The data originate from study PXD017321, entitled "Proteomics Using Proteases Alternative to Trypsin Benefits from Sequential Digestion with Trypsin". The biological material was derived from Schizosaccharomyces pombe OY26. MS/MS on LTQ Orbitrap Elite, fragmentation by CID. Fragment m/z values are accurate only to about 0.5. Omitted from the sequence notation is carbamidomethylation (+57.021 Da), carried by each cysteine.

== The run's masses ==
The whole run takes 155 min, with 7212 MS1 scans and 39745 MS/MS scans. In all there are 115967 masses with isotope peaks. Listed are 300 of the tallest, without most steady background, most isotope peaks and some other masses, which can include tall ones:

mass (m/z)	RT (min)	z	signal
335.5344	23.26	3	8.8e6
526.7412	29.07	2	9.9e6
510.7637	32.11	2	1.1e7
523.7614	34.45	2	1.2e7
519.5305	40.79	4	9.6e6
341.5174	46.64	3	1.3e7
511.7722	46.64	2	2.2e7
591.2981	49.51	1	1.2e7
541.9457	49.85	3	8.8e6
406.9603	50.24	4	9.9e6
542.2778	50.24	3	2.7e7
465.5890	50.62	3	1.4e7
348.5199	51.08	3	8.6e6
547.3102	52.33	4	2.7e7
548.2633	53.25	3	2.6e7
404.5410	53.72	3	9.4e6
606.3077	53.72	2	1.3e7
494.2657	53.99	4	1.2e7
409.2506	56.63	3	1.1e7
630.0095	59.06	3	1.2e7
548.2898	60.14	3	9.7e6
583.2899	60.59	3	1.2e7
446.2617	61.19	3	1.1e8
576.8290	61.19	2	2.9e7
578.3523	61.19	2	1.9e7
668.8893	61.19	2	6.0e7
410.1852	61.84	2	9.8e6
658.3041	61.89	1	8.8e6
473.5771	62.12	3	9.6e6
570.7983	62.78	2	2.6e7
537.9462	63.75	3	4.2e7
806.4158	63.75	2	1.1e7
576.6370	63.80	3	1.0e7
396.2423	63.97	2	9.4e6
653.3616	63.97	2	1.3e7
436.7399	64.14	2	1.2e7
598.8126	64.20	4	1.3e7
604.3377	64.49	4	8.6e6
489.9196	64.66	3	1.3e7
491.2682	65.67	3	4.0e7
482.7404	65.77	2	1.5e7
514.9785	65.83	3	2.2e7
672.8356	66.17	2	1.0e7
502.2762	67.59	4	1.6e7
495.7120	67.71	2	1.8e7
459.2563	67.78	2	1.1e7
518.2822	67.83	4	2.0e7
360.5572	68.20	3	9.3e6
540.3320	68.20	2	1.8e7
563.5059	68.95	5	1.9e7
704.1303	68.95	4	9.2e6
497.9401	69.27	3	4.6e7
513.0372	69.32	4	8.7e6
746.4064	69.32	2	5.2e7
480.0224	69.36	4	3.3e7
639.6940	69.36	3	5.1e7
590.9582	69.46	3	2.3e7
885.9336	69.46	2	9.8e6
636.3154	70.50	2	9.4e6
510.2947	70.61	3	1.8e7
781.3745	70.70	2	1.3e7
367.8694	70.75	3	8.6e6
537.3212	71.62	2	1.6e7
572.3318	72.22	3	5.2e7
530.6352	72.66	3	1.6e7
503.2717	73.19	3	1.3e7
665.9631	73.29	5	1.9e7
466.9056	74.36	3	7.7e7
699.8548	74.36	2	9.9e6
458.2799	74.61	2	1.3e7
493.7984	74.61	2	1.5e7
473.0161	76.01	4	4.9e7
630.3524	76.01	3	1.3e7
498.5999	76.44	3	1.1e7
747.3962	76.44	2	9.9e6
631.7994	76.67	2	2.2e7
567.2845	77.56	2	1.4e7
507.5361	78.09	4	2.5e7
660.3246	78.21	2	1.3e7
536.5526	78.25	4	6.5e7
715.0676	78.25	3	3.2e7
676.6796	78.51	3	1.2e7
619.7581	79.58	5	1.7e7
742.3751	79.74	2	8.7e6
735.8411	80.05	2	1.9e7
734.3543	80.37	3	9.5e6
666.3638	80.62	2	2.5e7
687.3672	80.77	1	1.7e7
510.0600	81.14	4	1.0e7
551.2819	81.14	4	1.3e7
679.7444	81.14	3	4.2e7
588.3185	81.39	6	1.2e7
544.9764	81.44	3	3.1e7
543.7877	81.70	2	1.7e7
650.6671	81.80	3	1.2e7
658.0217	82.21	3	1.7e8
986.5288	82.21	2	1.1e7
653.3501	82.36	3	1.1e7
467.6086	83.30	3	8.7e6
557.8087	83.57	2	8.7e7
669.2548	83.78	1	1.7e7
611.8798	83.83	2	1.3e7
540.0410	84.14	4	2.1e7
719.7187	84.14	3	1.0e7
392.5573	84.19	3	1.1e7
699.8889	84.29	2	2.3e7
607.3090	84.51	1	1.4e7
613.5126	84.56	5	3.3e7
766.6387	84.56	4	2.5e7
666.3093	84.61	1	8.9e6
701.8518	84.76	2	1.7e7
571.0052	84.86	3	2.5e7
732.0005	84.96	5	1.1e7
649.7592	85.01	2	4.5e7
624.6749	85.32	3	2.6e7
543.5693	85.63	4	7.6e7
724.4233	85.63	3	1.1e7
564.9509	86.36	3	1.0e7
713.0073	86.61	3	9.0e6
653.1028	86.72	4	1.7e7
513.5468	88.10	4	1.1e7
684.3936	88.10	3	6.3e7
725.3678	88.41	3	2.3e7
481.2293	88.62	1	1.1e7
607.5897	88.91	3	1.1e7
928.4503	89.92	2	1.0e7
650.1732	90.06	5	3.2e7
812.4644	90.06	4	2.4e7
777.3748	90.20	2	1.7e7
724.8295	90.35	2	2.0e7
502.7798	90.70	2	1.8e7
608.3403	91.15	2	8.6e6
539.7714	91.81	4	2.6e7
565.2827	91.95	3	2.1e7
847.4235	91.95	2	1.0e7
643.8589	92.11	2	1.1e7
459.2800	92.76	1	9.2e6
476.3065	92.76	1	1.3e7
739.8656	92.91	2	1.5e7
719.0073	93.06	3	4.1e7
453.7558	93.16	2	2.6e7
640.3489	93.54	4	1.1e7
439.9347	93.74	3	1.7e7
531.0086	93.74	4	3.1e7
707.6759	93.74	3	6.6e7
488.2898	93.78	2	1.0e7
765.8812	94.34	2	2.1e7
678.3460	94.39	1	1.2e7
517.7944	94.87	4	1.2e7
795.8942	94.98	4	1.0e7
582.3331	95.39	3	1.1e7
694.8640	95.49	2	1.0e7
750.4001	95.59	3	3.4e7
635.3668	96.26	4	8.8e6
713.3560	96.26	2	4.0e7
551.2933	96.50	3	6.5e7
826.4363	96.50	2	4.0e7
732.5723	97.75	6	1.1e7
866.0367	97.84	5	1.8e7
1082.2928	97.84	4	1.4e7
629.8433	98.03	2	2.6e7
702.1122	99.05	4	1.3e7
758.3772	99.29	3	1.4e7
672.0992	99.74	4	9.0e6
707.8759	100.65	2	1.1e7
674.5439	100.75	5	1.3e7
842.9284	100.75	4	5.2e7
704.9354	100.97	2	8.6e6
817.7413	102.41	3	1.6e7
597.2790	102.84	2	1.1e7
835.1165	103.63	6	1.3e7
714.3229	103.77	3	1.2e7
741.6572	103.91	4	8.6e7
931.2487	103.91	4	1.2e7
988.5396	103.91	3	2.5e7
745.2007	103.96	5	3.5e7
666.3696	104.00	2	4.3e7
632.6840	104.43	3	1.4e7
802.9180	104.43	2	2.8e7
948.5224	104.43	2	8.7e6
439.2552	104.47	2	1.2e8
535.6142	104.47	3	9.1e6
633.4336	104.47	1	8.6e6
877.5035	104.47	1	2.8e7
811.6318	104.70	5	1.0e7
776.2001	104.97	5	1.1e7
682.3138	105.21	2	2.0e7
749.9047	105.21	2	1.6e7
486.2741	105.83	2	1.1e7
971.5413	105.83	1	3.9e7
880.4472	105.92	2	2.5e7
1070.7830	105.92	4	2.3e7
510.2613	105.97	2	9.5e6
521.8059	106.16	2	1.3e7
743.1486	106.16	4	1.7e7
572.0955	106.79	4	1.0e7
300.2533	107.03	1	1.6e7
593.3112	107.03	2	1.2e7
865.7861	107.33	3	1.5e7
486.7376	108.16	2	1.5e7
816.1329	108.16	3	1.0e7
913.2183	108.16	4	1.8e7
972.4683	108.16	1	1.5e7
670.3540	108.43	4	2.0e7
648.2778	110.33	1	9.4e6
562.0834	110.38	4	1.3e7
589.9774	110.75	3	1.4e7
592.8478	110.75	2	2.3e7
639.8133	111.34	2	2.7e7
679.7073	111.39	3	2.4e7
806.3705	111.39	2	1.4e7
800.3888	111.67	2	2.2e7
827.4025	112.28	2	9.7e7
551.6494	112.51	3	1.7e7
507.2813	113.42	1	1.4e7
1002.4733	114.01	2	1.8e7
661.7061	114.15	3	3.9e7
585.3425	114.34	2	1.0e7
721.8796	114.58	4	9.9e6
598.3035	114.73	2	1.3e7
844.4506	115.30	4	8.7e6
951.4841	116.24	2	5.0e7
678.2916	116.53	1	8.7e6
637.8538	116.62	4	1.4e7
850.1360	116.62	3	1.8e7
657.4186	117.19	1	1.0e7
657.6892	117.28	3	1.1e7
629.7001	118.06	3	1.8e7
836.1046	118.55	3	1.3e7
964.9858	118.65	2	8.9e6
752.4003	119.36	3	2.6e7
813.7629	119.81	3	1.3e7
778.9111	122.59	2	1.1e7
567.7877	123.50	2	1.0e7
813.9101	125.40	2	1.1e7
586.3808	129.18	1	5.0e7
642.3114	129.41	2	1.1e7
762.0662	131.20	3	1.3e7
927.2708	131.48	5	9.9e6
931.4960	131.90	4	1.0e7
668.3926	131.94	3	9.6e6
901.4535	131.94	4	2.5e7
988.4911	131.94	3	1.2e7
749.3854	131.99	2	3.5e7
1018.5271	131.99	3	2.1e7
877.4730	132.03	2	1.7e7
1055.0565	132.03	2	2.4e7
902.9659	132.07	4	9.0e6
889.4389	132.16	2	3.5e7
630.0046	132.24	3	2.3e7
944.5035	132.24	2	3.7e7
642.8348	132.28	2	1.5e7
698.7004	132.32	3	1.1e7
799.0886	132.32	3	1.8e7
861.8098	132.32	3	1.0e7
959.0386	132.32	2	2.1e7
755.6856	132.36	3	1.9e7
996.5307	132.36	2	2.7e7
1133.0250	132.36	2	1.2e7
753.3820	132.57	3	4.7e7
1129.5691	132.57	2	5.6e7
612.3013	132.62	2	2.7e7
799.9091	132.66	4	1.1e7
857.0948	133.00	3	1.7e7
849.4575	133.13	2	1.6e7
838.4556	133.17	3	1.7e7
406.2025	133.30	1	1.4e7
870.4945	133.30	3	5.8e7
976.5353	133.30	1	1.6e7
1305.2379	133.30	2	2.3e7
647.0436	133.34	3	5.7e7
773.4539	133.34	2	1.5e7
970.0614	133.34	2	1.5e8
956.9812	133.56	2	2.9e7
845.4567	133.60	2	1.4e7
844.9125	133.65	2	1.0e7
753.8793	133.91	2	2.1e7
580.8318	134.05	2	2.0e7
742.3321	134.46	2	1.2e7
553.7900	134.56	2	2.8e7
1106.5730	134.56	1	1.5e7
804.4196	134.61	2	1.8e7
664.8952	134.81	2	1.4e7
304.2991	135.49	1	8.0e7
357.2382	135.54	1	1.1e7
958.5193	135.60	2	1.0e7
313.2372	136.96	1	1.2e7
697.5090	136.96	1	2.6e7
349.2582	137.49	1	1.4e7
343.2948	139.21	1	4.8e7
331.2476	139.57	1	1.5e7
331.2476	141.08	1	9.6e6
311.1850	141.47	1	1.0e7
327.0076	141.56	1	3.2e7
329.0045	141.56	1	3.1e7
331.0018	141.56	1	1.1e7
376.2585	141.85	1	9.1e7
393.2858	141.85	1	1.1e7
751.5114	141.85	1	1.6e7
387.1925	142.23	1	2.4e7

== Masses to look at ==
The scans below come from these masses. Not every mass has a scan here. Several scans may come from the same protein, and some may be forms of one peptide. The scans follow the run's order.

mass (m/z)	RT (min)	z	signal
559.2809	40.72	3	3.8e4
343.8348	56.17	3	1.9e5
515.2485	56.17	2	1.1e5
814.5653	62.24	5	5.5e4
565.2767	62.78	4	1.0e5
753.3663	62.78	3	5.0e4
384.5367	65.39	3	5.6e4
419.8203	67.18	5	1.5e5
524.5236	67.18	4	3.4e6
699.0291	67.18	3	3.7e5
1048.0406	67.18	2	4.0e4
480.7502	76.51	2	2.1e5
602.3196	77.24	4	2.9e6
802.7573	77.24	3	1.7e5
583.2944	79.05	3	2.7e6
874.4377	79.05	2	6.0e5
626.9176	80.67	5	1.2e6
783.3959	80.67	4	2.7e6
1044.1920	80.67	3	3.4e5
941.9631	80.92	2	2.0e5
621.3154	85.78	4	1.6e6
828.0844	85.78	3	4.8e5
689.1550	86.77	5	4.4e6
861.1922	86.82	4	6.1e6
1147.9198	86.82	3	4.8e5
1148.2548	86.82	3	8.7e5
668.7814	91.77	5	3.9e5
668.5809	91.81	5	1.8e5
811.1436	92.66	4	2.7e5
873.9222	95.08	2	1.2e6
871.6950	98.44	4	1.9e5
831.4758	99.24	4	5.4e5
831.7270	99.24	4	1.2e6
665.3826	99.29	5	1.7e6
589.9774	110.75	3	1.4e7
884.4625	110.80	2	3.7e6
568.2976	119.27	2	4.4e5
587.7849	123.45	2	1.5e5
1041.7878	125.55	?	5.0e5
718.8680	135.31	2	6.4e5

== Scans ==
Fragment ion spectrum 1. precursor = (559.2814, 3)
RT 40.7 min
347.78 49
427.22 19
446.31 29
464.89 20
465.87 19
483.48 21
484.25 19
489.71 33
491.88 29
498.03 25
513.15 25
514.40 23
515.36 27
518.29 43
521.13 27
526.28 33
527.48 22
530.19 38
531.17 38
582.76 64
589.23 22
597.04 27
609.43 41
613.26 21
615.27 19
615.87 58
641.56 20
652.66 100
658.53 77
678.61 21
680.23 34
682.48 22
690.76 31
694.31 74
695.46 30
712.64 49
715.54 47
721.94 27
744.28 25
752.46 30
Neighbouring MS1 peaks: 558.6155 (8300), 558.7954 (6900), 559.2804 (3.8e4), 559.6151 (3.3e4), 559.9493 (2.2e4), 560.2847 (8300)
Leading candidate: DHSKATVNEPIYSKS 0.99
Protein: Alpha-1,2-mannosyltransferase alg9 (alg9, Q9P7Q9)
Annotated peaks:
- y6, 694.31
- y13++, 712.64
- y6 M+1, 695.46
- b9++, 491.88
- b11++, 597.04
- b13++, 721.94
- y14+++ or b5-H2O, 521.13
- b12++, 678.61
- b8++, 427.22

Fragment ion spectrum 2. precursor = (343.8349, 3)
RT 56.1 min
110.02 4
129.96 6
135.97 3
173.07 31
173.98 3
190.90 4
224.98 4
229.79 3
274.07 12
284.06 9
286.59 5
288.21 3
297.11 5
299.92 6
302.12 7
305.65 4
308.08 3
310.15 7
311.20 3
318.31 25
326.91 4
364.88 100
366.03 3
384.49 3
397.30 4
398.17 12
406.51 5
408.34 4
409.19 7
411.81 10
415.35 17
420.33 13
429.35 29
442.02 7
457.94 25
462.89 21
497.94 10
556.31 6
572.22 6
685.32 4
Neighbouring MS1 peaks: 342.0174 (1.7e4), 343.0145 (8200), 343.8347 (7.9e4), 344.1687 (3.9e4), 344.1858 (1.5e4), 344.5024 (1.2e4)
Leading candidate: DWRYVHPG 0.99
Protein: Uncharacterized protein C1840.07c (SPCC1840.07c, O74480)
Annotated peaks:
- y6++, 364.88
- y2, 173.07
- b6++, 429.35
- y7++, 457.94
- b6-H2O++, 420.33
- a2, 274.07
- b2-H2O, 284.06
- b2, 302.12
- y4, 409.19
- y3, 310.15
- y5, 572.22
- Imm-H, 110.02
- Imm-Y, 135.97

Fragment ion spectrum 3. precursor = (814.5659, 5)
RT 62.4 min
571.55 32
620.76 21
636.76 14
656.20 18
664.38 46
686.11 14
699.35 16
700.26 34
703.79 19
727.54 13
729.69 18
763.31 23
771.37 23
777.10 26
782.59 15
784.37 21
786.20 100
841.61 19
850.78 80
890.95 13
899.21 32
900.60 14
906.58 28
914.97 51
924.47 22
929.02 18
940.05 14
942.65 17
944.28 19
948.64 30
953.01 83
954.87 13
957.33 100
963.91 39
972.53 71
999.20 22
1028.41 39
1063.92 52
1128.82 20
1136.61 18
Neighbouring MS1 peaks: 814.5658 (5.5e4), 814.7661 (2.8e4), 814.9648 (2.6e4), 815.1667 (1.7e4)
Leading candidate: DQLENDEEKNEKNPIEEANEENESVAATSNERQQH picked at isotope +1 0.60 or DQLENDEEKNEKN(+0.98)PIEEANEENESVAATSNERQQH 0.10 or DQLEN(+0.98)DEEKNEKNPIEEANEENESVAATSNERQQH 0.05 or DQLENDEEKN(+0.98)EKNPIEEANEENESVAATSNERQQH 0.05
The extra dalton could be deamidation or an isotope peak.
Protein: Maintenance of telomere capping protein 1 (SPCC1322.09, O94548)
Annotated peaks under the best match:
- b18++, 1063.92
- y12++, 664.38
- b17++, 1028.41
- y10++, 571.55
- b15++, 899.21
- y11++, 620.76
- y20++, 1136.61

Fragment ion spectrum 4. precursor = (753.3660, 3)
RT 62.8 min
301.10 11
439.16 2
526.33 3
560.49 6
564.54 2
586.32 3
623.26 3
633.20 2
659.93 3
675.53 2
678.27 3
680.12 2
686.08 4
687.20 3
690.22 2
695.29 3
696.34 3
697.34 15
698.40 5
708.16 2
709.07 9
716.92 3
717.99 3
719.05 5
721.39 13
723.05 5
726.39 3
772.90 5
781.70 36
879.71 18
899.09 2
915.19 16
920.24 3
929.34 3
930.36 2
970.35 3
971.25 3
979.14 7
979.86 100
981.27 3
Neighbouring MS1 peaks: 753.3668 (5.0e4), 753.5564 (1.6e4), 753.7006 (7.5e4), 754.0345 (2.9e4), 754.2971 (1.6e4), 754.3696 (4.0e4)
Leading candidate: HTHGGPENVKFEEVPVAEPGQ 0.90
Protein: Alcohol dehydrogenase (adh1, P00332)
Annotated peaks:
- b18++, 979.86
- b14++, 781.70
- b16++, 879.71
- b17++, 915.19
- y7, 697.34
- y3, 301.10
- y7 M+1, 698.40
- b9, 929.34

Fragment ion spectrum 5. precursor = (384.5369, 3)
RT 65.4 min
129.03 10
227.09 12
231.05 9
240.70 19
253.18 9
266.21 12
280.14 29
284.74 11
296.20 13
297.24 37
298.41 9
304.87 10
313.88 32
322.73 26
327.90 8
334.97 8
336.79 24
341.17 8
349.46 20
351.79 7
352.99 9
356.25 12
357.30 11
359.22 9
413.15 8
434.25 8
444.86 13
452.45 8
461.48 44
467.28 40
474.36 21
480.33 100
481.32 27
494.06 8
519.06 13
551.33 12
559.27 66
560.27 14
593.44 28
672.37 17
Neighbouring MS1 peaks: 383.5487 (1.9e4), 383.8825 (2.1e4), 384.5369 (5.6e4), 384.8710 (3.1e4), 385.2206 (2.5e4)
Leading candidate: DDKAELVKSF 0.99
Protein: Alcohol dehydrogenase (adh1, P00332)
Annotated peaks:
- y4, 480.33
- b5, 559.27
- y8++, 461.48
- y5++, 297.24
- b5++, 280.14
- y5, 593.44
- y4 M+1, 481.32
- b6++, 336.79
- y4++, 240.70
- b6, 672.37
- b5 M+1, 560.27
- y9++, 519.06
- y2, 253.18
- b2, 231.05
- b3, 359.22
- b4-NH3, 413.15
- b6-H2O++, 327.90
- b9++, 494.06
- y8-H2O++, 452.45
- b3-H2O, 341.17

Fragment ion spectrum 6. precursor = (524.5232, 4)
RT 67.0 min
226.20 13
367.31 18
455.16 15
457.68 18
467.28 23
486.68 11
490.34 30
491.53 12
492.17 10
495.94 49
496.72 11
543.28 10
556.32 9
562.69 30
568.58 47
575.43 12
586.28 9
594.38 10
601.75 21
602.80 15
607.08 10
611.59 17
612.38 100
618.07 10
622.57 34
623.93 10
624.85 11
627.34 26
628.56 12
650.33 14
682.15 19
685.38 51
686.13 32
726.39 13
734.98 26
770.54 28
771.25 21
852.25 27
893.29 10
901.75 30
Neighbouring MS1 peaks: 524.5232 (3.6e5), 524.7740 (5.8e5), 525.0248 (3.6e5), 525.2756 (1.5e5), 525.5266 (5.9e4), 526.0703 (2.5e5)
Leading candidate: DKQLAAVFHTHGGPENVKF 0.99
Protein: Alcohol dehydrogenase (adh1, P00332)
Annotated peaks:
- y12++, 685.38
- b16+++, 568.58
- b17++, 901.75
- y4-NH3 or y13+++, 490.34
- y14++, 770.54
- b16++, 852.25
- y13++, 734.98
- b6, 627.34
- b4-H2O, 467.28
- b13++, 682.15
- y6++, 367.31
- b13+++, 455.16
- b2-H2O, 226.20
- b7, 726.39
- y16+++, 575.43
- b11++, 624.85
- y10++, 543.28
- b5 or b10++, 556.32

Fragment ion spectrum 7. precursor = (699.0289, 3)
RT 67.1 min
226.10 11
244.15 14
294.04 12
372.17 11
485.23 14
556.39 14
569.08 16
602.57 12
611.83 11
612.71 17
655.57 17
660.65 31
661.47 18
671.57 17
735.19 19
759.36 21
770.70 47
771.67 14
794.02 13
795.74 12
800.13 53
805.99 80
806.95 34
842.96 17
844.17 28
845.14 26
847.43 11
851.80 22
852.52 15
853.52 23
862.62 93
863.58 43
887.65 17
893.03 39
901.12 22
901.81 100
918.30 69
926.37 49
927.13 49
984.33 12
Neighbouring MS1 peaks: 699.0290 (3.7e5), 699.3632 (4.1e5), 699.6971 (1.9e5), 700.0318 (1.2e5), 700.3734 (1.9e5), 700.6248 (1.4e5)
Same neutral mass as scan 6, at another charge and at about the same time. Recurring here: that scan's b16++, b17++, y13++ and y14++.
Leading candidate: DKQLAAVFHTHGGPENVKF 0.99
Protein: Alcohol dehydrogenase (adh1, P00332)
Annotated peaks:
- b17++, 901.81
- y16++, 862.62
- y15++, 805.99
- y17++, 926.37
- y14++, 770.70
- y18+++, 660.65
- y16-H2O++, 853.52
- b16++, 851.80
- y13++, 735.19
- b16-H2O++, 842.96
- b2, 244.15
- b4, 485.23
- b5 or b10++, 556.39
- y9, 984.33
- y2, 294.04
- y8, 847.43
- b3, 372.17
- y11++, 611.83
- b2-H2O, 226.10

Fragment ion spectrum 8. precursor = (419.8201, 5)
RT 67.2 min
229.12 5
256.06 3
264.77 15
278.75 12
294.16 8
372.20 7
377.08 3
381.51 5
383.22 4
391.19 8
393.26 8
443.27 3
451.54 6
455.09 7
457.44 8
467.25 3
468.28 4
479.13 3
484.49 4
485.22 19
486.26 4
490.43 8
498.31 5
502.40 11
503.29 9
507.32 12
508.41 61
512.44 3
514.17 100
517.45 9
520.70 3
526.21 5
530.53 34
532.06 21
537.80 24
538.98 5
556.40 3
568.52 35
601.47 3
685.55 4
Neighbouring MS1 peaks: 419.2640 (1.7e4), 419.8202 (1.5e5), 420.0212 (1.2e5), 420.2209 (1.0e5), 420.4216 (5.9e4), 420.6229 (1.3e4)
The same neutral mass as scan 7, at another charge and at about the same time. Recurring here: that scan's b3, b4 and y2.
Leading candidate: DKQLAAVFHTHGGPENVKF 0.99
Protein: Alcohol dehydrogenase (adh1, P00332)
Annotated peaks:
- y14+++, 514.17
- b16+++, 568.52
- b15+++, 530.53
- y15+++, 537.80
- b4, 485.22
- b5++, 278.75
- y4, 507.32
- y13+++, 490.43
- y3, 393.26
- y12+++, 457.44
- y2, 294.16
- b3, 372.20
- b4 M+1, 486.26
- y12++, 685.55
- b4-NH3, 468.28
- b4-H2O, 467.25

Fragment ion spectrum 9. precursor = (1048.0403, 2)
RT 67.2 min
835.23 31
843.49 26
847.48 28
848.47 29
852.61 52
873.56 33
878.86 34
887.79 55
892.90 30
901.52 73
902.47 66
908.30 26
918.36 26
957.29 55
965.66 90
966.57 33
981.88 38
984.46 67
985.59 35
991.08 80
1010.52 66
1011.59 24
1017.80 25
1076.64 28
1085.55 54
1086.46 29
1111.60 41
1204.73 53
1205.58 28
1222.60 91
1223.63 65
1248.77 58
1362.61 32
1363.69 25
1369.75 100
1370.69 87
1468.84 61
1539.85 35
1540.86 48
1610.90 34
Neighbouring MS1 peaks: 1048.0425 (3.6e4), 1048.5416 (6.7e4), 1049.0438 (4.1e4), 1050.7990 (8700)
Leading candidate: DKQLAAVFHTHGGPENVKF 0.99
Protein: Alcohol dehydrogenase (adh1, P00332)
Annotated peaks:
- y12, 1369.75
- y11, 1222.60
- y12 M+1, 1370.69
- y9, 984.46
- b9, 1010.52
- y11 M+1, 1223.63
- y13, 1468.84
- b11, 1248.77
- y10, 1085.55
- b10, 1111.60
- y14, 1539.85
- y9 M+1, 985.59
- y15, 1610.90
- b8, 873.56
- b13, 1362.61
- y10 M+1, 1086.46
- y8, 847.48
- b13 M+1, 1363.69
- b9 M+1, 1011.59

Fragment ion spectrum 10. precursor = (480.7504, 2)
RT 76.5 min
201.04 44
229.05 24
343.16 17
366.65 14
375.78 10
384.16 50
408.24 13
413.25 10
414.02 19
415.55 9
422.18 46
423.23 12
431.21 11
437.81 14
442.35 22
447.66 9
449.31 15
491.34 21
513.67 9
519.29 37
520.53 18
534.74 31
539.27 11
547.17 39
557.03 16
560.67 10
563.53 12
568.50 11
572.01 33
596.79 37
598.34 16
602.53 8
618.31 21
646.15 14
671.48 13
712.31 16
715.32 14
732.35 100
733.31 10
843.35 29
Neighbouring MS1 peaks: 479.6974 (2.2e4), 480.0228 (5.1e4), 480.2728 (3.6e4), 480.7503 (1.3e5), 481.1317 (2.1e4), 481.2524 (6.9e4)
Leading candidate: DINVRNMV 0.99
Protein: Maintenance of telomere capping protein 1 (SPCC1322.09, O94548)
Annotated peaks:
- y6, 732.35
- b7++, 422.18
- a2, 201.04
- y4, 519.29
- b7, 843.35
- b2, 229.05
- b4, 442.35
- y5, 618.31
- b3, 343.16
- b6, 712.31
- b5, 598.34
- y6-NH3, 715.32
- y6++, 366.65
- y6 M+1, 733.31

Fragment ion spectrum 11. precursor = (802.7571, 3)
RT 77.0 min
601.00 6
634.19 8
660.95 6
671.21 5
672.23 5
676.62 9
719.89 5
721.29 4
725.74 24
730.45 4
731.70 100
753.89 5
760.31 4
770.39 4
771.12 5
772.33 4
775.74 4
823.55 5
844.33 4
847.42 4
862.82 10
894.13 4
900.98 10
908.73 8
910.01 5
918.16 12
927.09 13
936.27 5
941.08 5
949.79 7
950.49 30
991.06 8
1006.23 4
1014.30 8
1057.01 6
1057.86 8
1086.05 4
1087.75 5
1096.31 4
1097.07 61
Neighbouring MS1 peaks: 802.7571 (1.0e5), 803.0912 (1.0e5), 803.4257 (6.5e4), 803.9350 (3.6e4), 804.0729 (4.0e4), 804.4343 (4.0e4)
Against scan 7, the neutral mass is about 311.18 Da heavier. Shared peaks include scan 7's y8, y14++ and y16++. Moved by the same mass, divided by the ion's charge: scan 7's b17++ to 1057.01 (b20++ here).
Leading candidate: TIPDKQLAAVFHTHGGPENVKF 0.90
Protein: Alcohol dehydrogenase (adh1, P00332)
Annotated peaks:
- y20+++, 731.70
- y20++, 1097.07
- b18++, 950.49
- y16++, 862.82
- y12-H2O++, 676.62
- b20++, 1057.01
- y14++, 770.39
- y8, 847.42

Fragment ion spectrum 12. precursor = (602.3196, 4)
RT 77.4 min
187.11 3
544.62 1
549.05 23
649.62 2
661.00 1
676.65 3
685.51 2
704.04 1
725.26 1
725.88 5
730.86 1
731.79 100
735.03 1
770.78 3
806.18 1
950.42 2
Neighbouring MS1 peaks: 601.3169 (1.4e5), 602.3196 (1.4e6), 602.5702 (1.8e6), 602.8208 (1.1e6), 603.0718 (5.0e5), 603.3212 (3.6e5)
The same neutral mass as scan 11, in a different charge state and at about the same time. The peaks in common include scan 11's b18++, y14++ and y20+++.
Leading candidate: TIPDKQLAAVFHTHGGPENVKF 0.90
Protein: Alcohol dehydrogenase (adh1, P00332)
Annotated peaks:
- y20+++, 731.79
- a2, 187.11
- y14++, 770.78
- b18++, 950.42

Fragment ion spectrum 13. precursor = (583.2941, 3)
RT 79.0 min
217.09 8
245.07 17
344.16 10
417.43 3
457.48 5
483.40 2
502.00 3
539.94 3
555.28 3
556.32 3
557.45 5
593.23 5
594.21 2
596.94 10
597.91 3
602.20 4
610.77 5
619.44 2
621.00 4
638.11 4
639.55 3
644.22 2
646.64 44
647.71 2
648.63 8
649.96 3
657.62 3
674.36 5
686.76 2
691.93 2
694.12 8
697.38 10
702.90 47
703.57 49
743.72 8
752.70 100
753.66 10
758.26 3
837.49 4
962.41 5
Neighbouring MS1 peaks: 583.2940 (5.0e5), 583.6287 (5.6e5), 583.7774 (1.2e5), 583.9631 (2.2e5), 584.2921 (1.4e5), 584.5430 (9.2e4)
Leading candidate: DEVLVNIKYTGVCHT 0.99
Protein: Alcohol dehydrogenase (adh1, P00332)
Annotated peaks:
- y13++, 752.70
- y12++, 702.90
- y11++, 646.64
- b2, 245.07
- b3, 344.16
- y10++, 596.94
- a2, 217.09
- y6, 674.36
- b4, 457.48
- y7, 837.49
- y5-H2O, 555.28
- y9++, 539.94
- y8++, 483.40

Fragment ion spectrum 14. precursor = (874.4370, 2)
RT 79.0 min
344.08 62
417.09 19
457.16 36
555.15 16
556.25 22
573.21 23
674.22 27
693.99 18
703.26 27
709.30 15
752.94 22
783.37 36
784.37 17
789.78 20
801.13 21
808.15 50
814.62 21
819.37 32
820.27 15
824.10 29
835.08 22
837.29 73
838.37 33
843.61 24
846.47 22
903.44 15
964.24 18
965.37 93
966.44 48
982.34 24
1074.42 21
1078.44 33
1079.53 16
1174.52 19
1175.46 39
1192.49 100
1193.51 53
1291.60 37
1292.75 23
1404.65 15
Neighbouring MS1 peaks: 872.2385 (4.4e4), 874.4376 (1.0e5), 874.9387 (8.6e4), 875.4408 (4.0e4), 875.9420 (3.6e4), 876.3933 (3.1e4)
The same neutral mass as scan 13, at another charge and at about the same time. The peaks in common include scan 13's b3, b4, y6, y7 and y12++.
Leading candidate: DEVLVNIKYTGVCHT 0.99
Protein: Alcohol dehydrogenase (adh1, P00332)
Annotated peaks:
- y10, 1192.49
- y8, 965.37
- y7, 837.29
- b3, 344.08
- y10 M+1, 1193.51
- y8 M+1, 966.44
- b10 or y10-NH3, 1175.46
- y11, 1291.60
- b7, 783.37
- b4, 457.16
- y7 M+1, 838.37
- y9, 1078.44
- y6, 674.22
- y12++, 703.26
- y11 M+1, 1292.75
- y5, 573.21
- b5, 556.25
- b9, 1074.42
- y3, 417.09
- y10-H2O, 1174.52
- y12-H2O++, 693.99
- b7 M+1, 784.37
- y5-H2O, 555.15
- y9 M+1, 1079.53
- y12, 1404.65

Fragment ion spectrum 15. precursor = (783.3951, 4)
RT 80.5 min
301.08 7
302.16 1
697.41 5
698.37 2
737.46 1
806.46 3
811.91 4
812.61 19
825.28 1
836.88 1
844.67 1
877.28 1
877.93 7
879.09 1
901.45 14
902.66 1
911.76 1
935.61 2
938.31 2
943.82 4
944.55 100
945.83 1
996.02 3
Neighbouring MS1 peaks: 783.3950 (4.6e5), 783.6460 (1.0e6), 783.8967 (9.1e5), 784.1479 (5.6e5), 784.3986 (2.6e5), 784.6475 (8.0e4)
Leading candidate: DKQLAAVFHTHGGPENVKFEEVPVAEPGQ 0.60
Protein: Alcohol dehydrogenase (adh1, P00332), if the peptide is right
Annotated peaks:
- b26+++, 944.55
- b17++ or b25+++, 901.45
- y3, 301.08
- y7, 697.41
- y7 M+1, 698.37

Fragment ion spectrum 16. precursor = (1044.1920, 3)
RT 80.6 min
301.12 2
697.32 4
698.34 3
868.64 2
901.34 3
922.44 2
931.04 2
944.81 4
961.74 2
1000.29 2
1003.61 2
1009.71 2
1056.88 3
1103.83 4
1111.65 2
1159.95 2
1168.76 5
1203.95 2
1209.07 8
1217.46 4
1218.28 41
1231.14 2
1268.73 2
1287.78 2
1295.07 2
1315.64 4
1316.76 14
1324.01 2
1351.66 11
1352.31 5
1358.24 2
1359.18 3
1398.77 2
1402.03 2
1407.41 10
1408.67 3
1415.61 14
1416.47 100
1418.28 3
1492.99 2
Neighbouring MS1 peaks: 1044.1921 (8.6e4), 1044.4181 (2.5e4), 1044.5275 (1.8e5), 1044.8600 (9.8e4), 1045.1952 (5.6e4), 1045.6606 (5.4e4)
Relative to scan 4, the neutral mass is about 872.48 Da heavier. The peaks in common include that scan's y7. Shifted by that mass, divided by the ion's charge: scan 4's b14++ to 1217.46 (b22++ here), b16++ to 1315.64 (b24++ here), b17++ to 1351.66 (b25++ here), b18++ to 1415.61 (b26++ here).
Leading candidate: DKQLAAVFHTHGGPENVKFEEVPVAEPGQ 0.90
Protein: Alcohol dehydrogenase (adh1, P00332)
Annotated peaks:
- b26++, 1415.61
- b25++, 1351.66
- b20++, 1103.83
- b22++, 1217.46
- b24++, 1315.64
- y7, 697.32

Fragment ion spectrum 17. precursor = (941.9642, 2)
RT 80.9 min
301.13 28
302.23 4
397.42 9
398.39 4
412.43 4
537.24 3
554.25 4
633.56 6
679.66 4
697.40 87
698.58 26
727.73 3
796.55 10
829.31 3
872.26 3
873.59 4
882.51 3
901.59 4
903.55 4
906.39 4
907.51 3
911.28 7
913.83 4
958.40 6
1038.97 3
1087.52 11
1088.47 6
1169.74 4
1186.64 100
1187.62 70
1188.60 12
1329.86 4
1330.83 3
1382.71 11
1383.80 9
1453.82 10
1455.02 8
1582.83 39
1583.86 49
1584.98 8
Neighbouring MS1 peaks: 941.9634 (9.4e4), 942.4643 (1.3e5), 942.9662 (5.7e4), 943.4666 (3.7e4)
Compared with scan 4, the neutral mass is about 375.16 Da lighter. Shared peaks include that scan's y3 and y7. Moved by the same mass: that scan's b9 to 554.25 (b6 here).
Leading candidate: GGPENVKFEEVPVAEPGQ 0.99
Protein: Alcohol dehydrogenase (adh1, P00332)
Annotated peaks:
- b11, 1186.64
- y7, 697.40
- b11 M+1, 1187.62
- b15, 1582.83
- y3, 301.13
- y7 M+1, 698.58
- b13, 1382.71
- b10, 1087.52
- b14, 1453.82
- y8, 796.55
- b13 M+1, 1383.80
- b10 M+1, 1088.47
- b9, 958.40
- b6, 554.25
- y12, 1329.86
- b6-NH3, 537.24
- y12 M+1, 1330.83

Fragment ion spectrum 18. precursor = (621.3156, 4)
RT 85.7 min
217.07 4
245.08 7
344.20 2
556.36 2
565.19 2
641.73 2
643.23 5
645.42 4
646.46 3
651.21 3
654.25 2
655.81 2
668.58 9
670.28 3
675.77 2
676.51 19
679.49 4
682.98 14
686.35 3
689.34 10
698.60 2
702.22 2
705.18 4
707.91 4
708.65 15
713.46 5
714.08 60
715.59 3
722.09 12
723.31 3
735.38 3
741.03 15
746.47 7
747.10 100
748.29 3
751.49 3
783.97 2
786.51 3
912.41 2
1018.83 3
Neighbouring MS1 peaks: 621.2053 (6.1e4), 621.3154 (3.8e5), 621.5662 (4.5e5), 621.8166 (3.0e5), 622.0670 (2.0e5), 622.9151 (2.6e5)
Leading candidate: DEVLVNIKYTGVCHTDLHALQG 0.90
Protein: Alcohol dehydrogenase (adh1, P00332)
Annotated peaks:
- y19+++, 714.08
- b2, 245.08
- b13++, 746.47
- a2, 217.07
- b6, 670.28
- y7-H2O, 735.38
- y14++, 786.51
- b3, 344.20
- y12++, 654.25
- b5, 556.36

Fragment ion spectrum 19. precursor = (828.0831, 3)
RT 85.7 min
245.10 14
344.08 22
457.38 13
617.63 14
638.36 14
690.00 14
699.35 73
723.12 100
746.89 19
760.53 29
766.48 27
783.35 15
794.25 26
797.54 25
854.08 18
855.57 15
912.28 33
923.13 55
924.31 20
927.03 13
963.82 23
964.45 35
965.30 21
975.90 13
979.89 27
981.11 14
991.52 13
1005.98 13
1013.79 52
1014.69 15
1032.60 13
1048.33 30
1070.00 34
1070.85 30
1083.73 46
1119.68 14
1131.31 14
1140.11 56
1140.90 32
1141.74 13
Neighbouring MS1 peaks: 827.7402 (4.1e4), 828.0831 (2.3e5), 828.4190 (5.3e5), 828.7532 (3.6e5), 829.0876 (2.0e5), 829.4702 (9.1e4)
Against scan 13, the neutral mass is about 734.37 Da heavier. The peaks in common include that scan's b2, b3 and b4. Shifted by that mass, divided by the ion's charge: that scan's y10++ to 964.45 (y17++ here), y11++ to 1013.79 (y18++ here), y12++ to 1070.00 (y19++ here), y13++ to 1119.68 (y20++ here).
Leading candidate: DEVLVNIKYTGVCHTDLHALQG 0.99
Protein: Alcohol dehydrogenase (adh1, P00332)
Annotated peaks:
- b19+++, 723.12
- b18+++, 699.35
- b20++, 1140.11
- b16++, 923.13
- y18++, 1013.79
- b19++, 1083.73
- y17++, 964.45
- y19++, 1070.00
- b18++, 1048.33
- b20+++, 760.53
- b17++, 979.89
- b7-NH3, 766.48
- b3, 344.08
- b7, 783.35
- y6, 638.36
- b2, 245.10
- y20++, 1119.68
- b20-H2O++, 1131.31
- y9, 991.52
- b4, 457.38

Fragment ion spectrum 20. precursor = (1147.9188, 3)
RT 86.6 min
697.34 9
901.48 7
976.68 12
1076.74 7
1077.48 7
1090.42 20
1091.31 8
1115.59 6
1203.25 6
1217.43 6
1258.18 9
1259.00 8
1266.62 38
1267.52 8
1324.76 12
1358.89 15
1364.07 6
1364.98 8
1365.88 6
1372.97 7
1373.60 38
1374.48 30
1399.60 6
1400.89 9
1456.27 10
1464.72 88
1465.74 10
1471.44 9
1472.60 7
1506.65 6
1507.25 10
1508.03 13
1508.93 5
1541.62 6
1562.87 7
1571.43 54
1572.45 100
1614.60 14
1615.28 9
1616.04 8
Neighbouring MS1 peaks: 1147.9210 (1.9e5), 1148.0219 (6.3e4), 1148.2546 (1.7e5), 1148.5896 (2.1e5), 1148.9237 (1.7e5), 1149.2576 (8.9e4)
Compared with scan 16, the neutral mass is about 311.18 Da heavier. Shared peaks include scan 16's y7. Shifted by that mass, divided by the ion's charge: that scan's b24++ to 1471.44 (b27++ here), b25++ to 1507.25 (b28++ here), b26++ to 1571.43 (b29++ here).
Leading candidate: TIPDKQLAAVFHTHGGPENVKFEEVPVAEPGQ 0.90
Protein: Alcohol dehydrogenase (adh1, P00332)
Annotated peaks:
- b29++, 1571.43
- b25++, 1373.60
- y30++, 1614.60
- y28++, 1508.03
- b28++, 1507.25
- y7, 697.34
- b27++, 1471.44
- y30+++, 1076.74
- y22++, 1203.25

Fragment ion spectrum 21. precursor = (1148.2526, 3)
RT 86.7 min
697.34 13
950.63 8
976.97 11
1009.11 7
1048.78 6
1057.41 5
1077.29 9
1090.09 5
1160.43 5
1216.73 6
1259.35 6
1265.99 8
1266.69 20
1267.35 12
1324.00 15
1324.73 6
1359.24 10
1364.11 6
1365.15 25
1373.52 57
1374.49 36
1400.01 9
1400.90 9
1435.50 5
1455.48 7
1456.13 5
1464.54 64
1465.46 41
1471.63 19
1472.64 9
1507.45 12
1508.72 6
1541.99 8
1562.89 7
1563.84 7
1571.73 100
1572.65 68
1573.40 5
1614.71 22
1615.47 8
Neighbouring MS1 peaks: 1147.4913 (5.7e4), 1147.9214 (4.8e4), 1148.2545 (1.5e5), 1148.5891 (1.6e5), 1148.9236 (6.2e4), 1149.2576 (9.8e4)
Leading candidate: TIPDKQLAAVFHTHGGPEN(+0.98)VKFEEVPVAEPGQ 0.40 or TIPDKQLAAVFHTHGGPENVKFEEVPVAEPGQ picked at isotope +1 0.25 or TIPDKQ(+0.98)LAAVFHTHGGPENVKFEEVPVAEPGQ 0.10
Protein: Alcohol dehydrogenase (adh1, P00332), if the peptide is right
Annotated peaks under the best match:
- b29++, 1571.73
- b25++, 1373.52
- b25-NH3++ or b25-H2O++, 1365.15
- y30++, 1614.71
- b27++, 1471.63
- y25++ or b24++, 1324.00
- y7, 697.34
- b28++, 1507.45
- y30+++, 1077.29
- b18++, 950.63
- b29-H2O++, 1562.89
- y28++, 1508.72
- b20++, 1057.41

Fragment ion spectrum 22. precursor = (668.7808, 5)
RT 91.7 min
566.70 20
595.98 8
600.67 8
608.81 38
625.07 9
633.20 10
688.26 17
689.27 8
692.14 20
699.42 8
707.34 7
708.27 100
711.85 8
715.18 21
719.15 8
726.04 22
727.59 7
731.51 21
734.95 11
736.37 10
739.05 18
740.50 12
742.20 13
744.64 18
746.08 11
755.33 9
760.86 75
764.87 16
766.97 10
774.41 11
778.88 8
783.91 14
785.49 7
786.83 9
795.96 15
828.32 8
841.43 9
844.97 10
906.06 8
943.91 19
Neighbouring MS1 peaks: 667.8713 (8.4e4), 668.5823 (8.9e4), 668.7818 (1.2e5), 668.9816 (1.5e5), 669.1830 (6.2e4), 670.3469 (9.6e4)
Leading candidate: DWPLPAKM(+15.99)PLIGGHEGAGVVVKVGAGVTRLKIG picked at isotope +1 0.30 or DWPLPAKM(+15.99)PLIGGHEGAGVVVKVGAGVTR(+0.98)LKIG 0.10
The extra dalton could be deamidation or an isotope peak.
Protein: Alcohol dehydrogenase (adh1, P00332), if the peptide is right
Annotated peaks under the best match: none made

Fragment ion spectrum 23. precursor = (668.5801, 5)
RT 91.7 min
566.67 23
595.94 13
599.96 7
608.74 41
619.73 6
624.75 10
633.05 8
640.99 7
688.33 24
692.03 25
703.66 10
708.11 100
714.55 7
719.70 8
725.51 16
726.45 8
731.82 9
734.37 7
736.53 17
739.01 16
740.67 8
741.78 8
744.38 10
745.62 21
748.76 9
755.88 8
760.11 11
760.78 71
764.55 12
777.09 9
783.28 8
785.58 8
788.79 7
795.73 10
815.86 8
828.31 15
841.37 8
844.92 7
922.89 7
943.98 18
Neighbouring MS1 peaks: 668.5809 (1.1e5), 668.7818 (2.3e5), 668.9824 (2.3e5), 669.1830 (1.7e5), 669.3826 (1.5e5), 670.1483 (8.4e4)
Leading candidate: DWPLPAKM(+15.99)PLIGGHEGAGVVVKVGAGVTRLKIG 0.60
Protein: Alcohol dehydrogenase (adh1, P00332), if the peptide is right
Annotated peaks:
- y16++, 777.09
- y18++, 841.37
- y12++, 599.96

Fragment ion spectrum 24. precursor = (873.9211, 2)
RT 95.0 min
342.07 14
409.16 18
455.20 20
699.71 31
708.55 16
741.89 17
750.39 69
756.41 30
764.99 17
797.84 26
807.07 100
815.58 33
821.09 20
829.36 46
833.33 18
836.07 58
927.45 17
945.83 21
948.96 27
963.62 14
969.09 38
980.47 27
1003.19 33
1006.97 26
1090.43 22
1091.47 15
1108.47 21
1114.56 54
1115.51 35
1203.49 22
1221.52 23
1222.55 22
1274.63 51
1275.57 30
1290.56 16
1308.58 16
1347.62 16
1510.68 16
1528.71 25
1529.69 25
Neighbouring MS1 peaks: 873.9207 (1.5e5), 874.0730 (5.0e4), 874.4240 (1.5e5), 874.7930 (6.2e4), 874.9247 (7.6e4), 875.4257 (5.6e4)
Leading candidate: EETICPHIQLSGYTV 0.99
Protein: Alcohol dehydrogenase (adh1, P00332)
Annotated peaks:
- y7-NH3, 750.39
- y10, 1114.56
- y11, 1274.63
- y10 M+1, 1115.51
- b14++, 815.58
- y11 M+1, 1275.57
- b8, 980.47
- b13, 1528.71
- b13 M+1, 1529.69
- b10, 1221.52
- b9-H2O, 1090.43
- b10 M+1, 1222.55
- b10-H2O, 1203.49
- b9, 1108.47
- b4-H2O, 455.20
- b13++, 764.99
- b12-H2O, 1347.62
- b11-H2O, 1290.56
- b13-H2O, 1510.68
- b11, 1308.58
- b3-H2O, 342.07

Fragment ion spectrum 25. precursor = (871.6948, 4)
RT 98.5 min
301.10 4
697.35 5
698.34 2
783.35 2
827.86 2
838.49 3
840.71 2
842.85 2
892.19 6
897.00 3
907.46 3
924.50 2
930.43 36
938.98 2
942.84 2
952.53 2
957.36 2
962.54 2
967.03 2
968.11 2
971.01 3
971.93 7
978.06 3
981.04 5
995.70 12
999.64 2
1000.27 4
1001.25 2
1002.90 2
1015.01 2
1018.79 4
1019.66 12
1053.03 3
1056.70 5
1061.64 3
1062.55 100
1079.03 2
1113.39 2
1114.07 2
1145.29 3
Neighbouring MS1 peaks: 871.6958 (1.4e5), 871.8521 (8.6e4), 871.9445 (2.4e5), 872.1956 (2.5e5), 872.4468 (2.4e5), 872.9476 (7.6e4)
Leading candidate: (+42.01)-TIPDKQLAAVFHTHGGPENVKFEEVPVAEPGQ 0.90
Protein: Alcohol dehydrogenase (adh1, P00332)
Annotated peaks:
- b19-H2O++, 1019.66
- y7, 697.35
- y3, 301.10
- b7, 838.49
- y7 M+1, 698.34

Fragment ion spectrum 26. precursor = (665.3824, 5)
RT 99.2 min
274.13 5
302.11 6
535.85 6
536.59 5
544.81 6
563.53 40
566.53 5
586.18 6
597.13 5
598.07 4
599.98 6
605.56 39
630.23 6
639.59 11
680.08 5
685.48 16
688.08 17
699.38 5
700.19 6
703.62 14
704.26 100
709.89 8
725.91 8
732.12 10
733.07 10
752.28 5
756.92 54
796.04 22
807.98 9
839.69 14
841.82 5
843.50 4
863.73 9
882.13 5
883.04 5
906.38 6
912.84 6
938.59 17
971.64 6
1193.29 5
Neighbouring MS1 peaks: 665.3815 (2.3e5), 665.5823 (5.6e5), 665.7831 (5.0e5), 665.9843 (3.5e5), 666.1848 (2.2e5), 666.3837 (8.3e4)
Leading candidate: DWPLPAKMPLIGGHEGAGVVVKVGAGVTRLKIG 0.90
Protein: Alcohol dehydrogenase (adh1, P00332)
Annotated peaks:
- y22+++, 688.08
- y23+++, 725.91
- y10, 971.64
- y12++, 599.98
- b2, 302.11
- y11++, 535.85
- a2, 274.13
- y27+++, 882.13
- y8, 843.50

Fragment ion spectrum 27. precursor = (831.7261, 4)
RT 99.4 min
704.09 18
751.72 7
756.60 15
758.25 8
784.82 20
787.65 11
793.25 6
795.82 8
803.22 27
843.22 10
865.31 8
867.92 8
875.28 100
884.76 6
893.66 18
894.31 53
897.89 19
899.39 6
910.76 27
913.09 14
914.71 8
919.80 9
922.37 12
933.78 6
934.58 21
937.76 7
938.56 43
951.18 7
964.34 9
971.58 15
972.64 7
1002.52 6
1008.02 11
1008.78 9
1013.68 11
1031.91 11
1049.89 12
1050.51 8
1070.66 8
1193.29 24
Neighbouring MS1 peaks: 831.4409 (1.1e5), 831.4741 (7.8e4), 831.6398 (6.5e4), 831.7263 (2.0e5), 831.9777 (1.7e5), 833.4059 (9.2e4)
Leading candidate: DWPLPAKMPLIGGHEGAGVVVKVGAGVTRLKIG picked at isotope +1 0.90
Protein: Alcohol dehydrogenase (adh1, P00332)
Annotated peaks:
- y10, 971.58
- b8-NH3, 922.37
- b20++, 1013.68
- b19++, 964.34
- y25+++, 795.82
- y11, 1070.66
- y10 M+1, 972.64

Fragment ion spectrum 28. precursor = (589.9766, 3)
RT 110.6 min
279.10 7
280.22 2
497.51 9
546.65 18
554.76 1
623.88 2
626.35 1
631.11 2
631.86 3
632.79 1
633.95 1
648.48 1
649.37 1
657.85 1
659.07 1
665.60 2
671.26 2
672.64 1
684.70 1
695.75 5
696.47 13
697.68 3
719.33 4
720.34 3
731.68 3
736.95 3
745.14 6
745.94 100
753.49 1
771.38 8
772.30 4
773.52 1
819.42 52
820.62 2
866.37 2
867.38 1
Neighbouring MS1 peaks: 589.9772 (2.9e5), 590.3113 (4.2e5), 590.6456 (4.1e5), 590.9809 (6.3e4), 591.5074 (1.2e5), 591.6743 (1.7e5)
Leading candidate: DDKAELVKSFGAEVFL 0.90
Protein: Alcohol dehydrogenase (adh1, P00332)
Annotated peaks:
- b15+++, 546.65
- b14+++, 497.51
- b7, 771.38
- y2, 279.10
- b13++, 695.75
- b7 M+1, 772.30

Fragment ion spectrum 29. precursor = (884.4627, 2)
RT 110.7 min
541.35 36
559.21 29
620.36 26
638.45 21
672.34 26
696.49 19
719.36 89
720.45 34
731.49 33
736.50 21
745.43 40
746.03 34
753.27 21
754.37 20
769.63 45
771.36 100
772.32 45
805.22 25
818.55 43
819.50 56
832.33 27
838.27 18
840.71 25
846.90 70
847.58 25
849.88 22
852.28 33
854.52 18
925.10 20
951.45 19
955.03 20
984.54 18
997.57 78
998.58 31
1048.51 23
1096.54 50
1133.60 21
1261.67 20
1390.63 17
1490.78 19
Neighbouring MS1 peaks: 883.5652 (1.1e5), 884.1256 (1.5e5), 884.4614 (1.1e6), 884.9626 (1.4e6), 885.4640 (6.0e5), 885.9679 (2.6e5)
Against scan 5, the neutral mass is about 616.32 Da heavier. Recurring here: that scan's b5 and b6. Moved by the same mass, divided by the ion's charge: that scan's y4 to 1096.54 (y10 here), y8++ to 769.63 (y14++ here).
Leading candidate: DDKAELVKSFGAEVFL 0.99
Protein: Alcohol dehydrogenase (adh1, P00332)
Annotated peaks:
- b7, 771.36
- y9, 997.57
- y10, 1096.54
- y14++, 769.63
- b7 M+1, 772.32
- b14++, 745.43
- y9 M+1, 998.58
- b5, 559.21
- b6, 672.34
- b7-H2O, 753.27
- b10, 1133.60
- b12, 1261.67
- b13, 1390.63

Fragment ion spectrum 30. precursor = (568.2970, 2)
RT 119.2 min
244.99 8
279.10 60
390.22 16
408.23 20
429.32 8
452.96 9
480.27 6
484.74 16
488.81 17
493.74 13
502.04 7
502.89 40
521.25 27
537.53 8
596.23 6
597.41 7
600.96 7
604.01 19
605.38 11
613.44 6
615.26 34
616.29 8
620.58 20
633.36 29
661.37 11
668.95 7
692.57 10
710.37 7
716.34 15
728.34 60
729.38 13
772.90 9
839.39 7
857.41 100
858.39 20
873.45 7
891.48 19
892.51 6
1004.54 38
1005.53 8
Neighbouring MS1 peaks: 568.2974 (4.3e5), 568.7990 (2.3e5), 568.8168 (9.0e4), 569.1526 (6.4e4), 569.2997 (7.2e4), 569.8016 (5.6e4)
Leading candidate: DEKELLEFL 0.99
Protein: Maintenance of telomere capping protein 1 (SPCC1322.09, O94548)
Annotated peaks:
- b7, 857.41
- y2, 279.10
- b6, 728.34
- b8++, 502.89
- b8, 1004.54
- b5, 615.26
- y4, 521.25
- y3, 408.23
- b7 M+1, 858.39
- y7, 891.48
- y3-H2O, 390.22
- b6 M+1, 729.38
- b7++, 429.32
- b2, 244.99
- b8 M+1, 1005.53
- b6-H2O, 710.37
- y7-H2O, 873.45
- b7-H2O, 839.39
- y7 M+1, 892.51

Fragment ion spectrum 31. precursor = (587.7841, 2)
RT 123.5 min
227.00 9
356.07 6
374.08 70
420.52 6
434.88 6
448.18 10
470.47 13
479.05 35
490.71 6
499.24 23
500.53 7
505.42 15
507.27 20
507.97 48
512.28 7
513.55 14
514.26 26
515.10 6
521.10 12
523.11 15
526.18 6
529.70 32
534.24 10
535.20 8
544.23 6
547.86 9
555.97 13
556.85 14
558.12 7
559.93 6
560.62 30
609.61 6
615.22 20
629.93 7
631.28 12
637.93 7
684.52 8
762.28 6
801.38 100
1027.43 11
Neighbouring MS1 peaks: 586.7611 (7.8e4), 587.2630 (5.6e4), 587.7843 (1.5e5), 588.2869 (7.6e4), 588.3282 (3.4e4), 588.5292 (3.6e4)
Leading candidate: DPSLFAGLPEE 0.99
Protein: Maintenance of telomere capping protein 1 (SPCC1322.09, O94548)
Annotated peaks:
- b8, 801.38
- y3, 374.08
- y6, 615.22
- b6, 631.28
- b10, 1027.43
- y5-H2O, 526.18
- y7, 762.28
- y3-H2O, 356.07
- y5, 544.23

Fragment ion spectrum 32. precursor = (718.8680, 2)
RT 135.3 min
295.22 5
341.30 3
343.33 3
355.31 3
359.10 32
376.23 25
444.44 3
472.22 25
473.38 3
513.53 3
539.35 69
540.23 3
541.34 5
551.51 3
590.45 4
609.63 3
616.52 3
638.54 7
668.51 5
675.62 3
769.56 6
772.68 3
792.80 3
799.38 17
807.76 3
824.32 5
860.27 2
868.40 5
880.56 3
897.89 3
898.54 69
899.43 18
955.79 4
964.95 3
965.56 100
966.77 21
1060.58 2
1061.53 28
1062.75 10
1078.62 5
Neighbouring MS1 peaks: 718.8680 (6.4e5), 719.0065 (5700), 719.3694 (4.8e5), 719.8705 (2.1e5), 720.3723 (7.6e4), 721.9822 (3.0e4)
Leading candidate: DGWIPVMVYPFI 0.99
Protein: Alpha-1,2-mannosyltransferase alg9 (alg9, Q9P7Q9)
Annotated peaks:
- y8, 965.56
- b8, 898.54
- y4, 539.35
- b3, 359.10
- b9, 1061.53
- y3, 376.23
- b4, 472.22
- b8 M+1, 899.43
- b7, 799.38
- y6, 769.56
- y7, 868.40
- y9, 1078.62
- a5, 541.34
- y4 M+1, 540.23
- b4 M+1, 473.38
- b8-H2O, 880.56
- y9-H2O, 1060.58

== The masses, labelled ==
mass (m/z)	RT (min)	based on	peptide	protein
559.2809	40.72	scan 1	DHSKATVNEPIYSKS	alg9
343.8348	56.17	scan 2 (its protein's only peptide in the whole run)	DWRYVHPG	SPCC1840.07c (rests on one peptide)
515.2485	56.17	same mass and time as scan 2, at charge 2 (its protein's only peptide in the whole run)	DWRYVHPG	SPCC1840.07c (rests on one peptide)
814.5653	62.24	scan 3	DQLENDEEKNEKNPIEEANEENESVAATSNERQQH picked at isotope +1 (uncertain)	SPCC1322.09
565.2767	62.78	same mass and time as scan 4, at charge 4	HTHGGPENVKFEEVPVAEPGQ	adh1
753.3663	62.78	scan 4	HTHGGPENVKFEEVPVAEPGQ	adh1
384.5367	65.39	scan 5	DDKAELVKSF	adh1
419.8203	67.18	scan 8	DKQLAAVFHTHGGPENVKF	adh1
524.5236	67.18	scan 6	DKQLAAVFHTHGGPENVKF	adh1
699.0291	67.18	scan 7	DKQLAAVFHTHGGPENVKF	adh1
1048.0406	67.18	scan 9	DKQLAAVFHTHGGPENVKF	adh1
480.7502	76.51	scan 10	DINVRNMV	SPCC1322.09
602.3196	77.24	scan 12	TIPDKQLAAVFHTHGGPENVKF	adh1
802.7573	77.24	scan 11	TIPDKQLAAVFHTHGGPENVKF	adh1
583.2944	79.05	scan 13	DEVLVNIKYTGVCHT	adh1
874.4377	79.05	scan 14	DEVLVNIKYTGVCHT	adh1
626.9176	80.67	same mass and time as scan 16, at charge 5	DKQLAAVFHTHGGPENVKFEEVPVAEPGQ	adh1
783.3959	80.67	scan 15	DKQLAAVFHTHGGPENVKFEEVPVAEPGQ (uncertain)	adh1, if the peptide is right
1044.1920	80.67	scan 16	DKQLAAVFHTHGGPENVKFEEVPVAEPGQ	adh1
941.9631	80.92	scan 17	GGPENVKFEEVPVAEPGQ	adh1
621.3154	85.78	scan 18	DEVLVNIKYTGVCHTDLHALQG	adh1
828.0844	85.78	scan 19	DEVLVNIKYTGVCHTDLHALQG	adh1
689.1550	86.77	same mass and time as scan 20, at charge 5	TIPDKQLAAVFHTHGGPENVKFEEVPVAEPGQ	adh1
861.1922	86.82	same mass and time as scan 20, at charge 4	TIPDKQLAAVFHTHGGPENVKFEEVPVAEPGQ	adh1
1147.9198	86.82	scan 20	TIPDKQLAAVFHTHGGPENVKFEEVPVAEPGQ	adh1
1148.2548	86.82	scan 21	TIPDKQLAAVFHTHGGPEN(+0.98)VKFEEVPVAEPGQ (only a guess)	adh1, if the peptide is right
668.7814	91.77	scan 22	DWPLPAKM(+15.99)PLIGGHEGAGVVVKVGAGVTRLKIG picked at isotope +1 (only a guess)	adh1, if the peptide is right
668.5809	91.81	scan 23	DWPLPAKM(+15.99)PLIGGHEGAGVVVKVGAGVTRLKIG (uncertain)	adh1, if the peptide is right
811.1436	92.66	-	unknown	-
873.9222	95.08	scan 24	EETICPHIQLSGYTV	adh1
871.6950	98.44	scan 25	(+42.01)-TIPDKQLAAVFHTHGGPENVKFEEVPVAEPGQ	adh1
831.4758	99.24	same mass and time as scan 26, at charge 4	DWPLPAKMPLIGGHEGAGVVVKVGAGVTRLKIG	adh1
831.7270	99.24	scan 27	DWPLPAKMPLIGGHEGAGVVVKVGAGVTRLKIG picked at isotope +1	adh1
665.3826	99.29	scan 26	DWPLPAKMPLIGGHEGAGVVVKVGAGVTRLKIG	adh1
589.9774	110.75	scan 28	DDKAELVKSFGAEVFL	adh1
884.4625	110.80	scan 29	DDKAELVKSFGAEVFL	adh1
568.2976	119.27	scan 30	DEKELLEFL	SPCC1322.09
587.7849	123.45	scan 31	DPSLFAGLPEE	SPCC1322.09
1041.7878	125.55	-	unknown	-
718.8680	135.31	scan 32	DGWIPVMVYPFI	alg9

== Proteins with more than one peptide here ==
- Scans 1 and 32: 2 peptides of Alpha-1,2-mannosyltransferase alg9 (alg9, Q9P7Q9). These scans cover residues 504-530 of its 577 residues.
- Scans 3, 10, 30 and 31: 4 peptides of Maintenance of telomere capping protein 1 (SPCC1322.09, O94548). These scans cover residues 47-90, 169-176 and 425-435 of its 455 residues.
- Scans 4, 5, 6, 7, 8, 9, 11, 12, 13, 14, 16, 17, 18, 19, 20, 24, 25, 26, 27, 28 and 29: 12 peptides of Alcohol dehydrogenase (adh1, P00332). These scans cover residues 2-88, 110-124 and 207-222 of its 350 residues. Scans 15, 21, 22 and 23 may belong here too.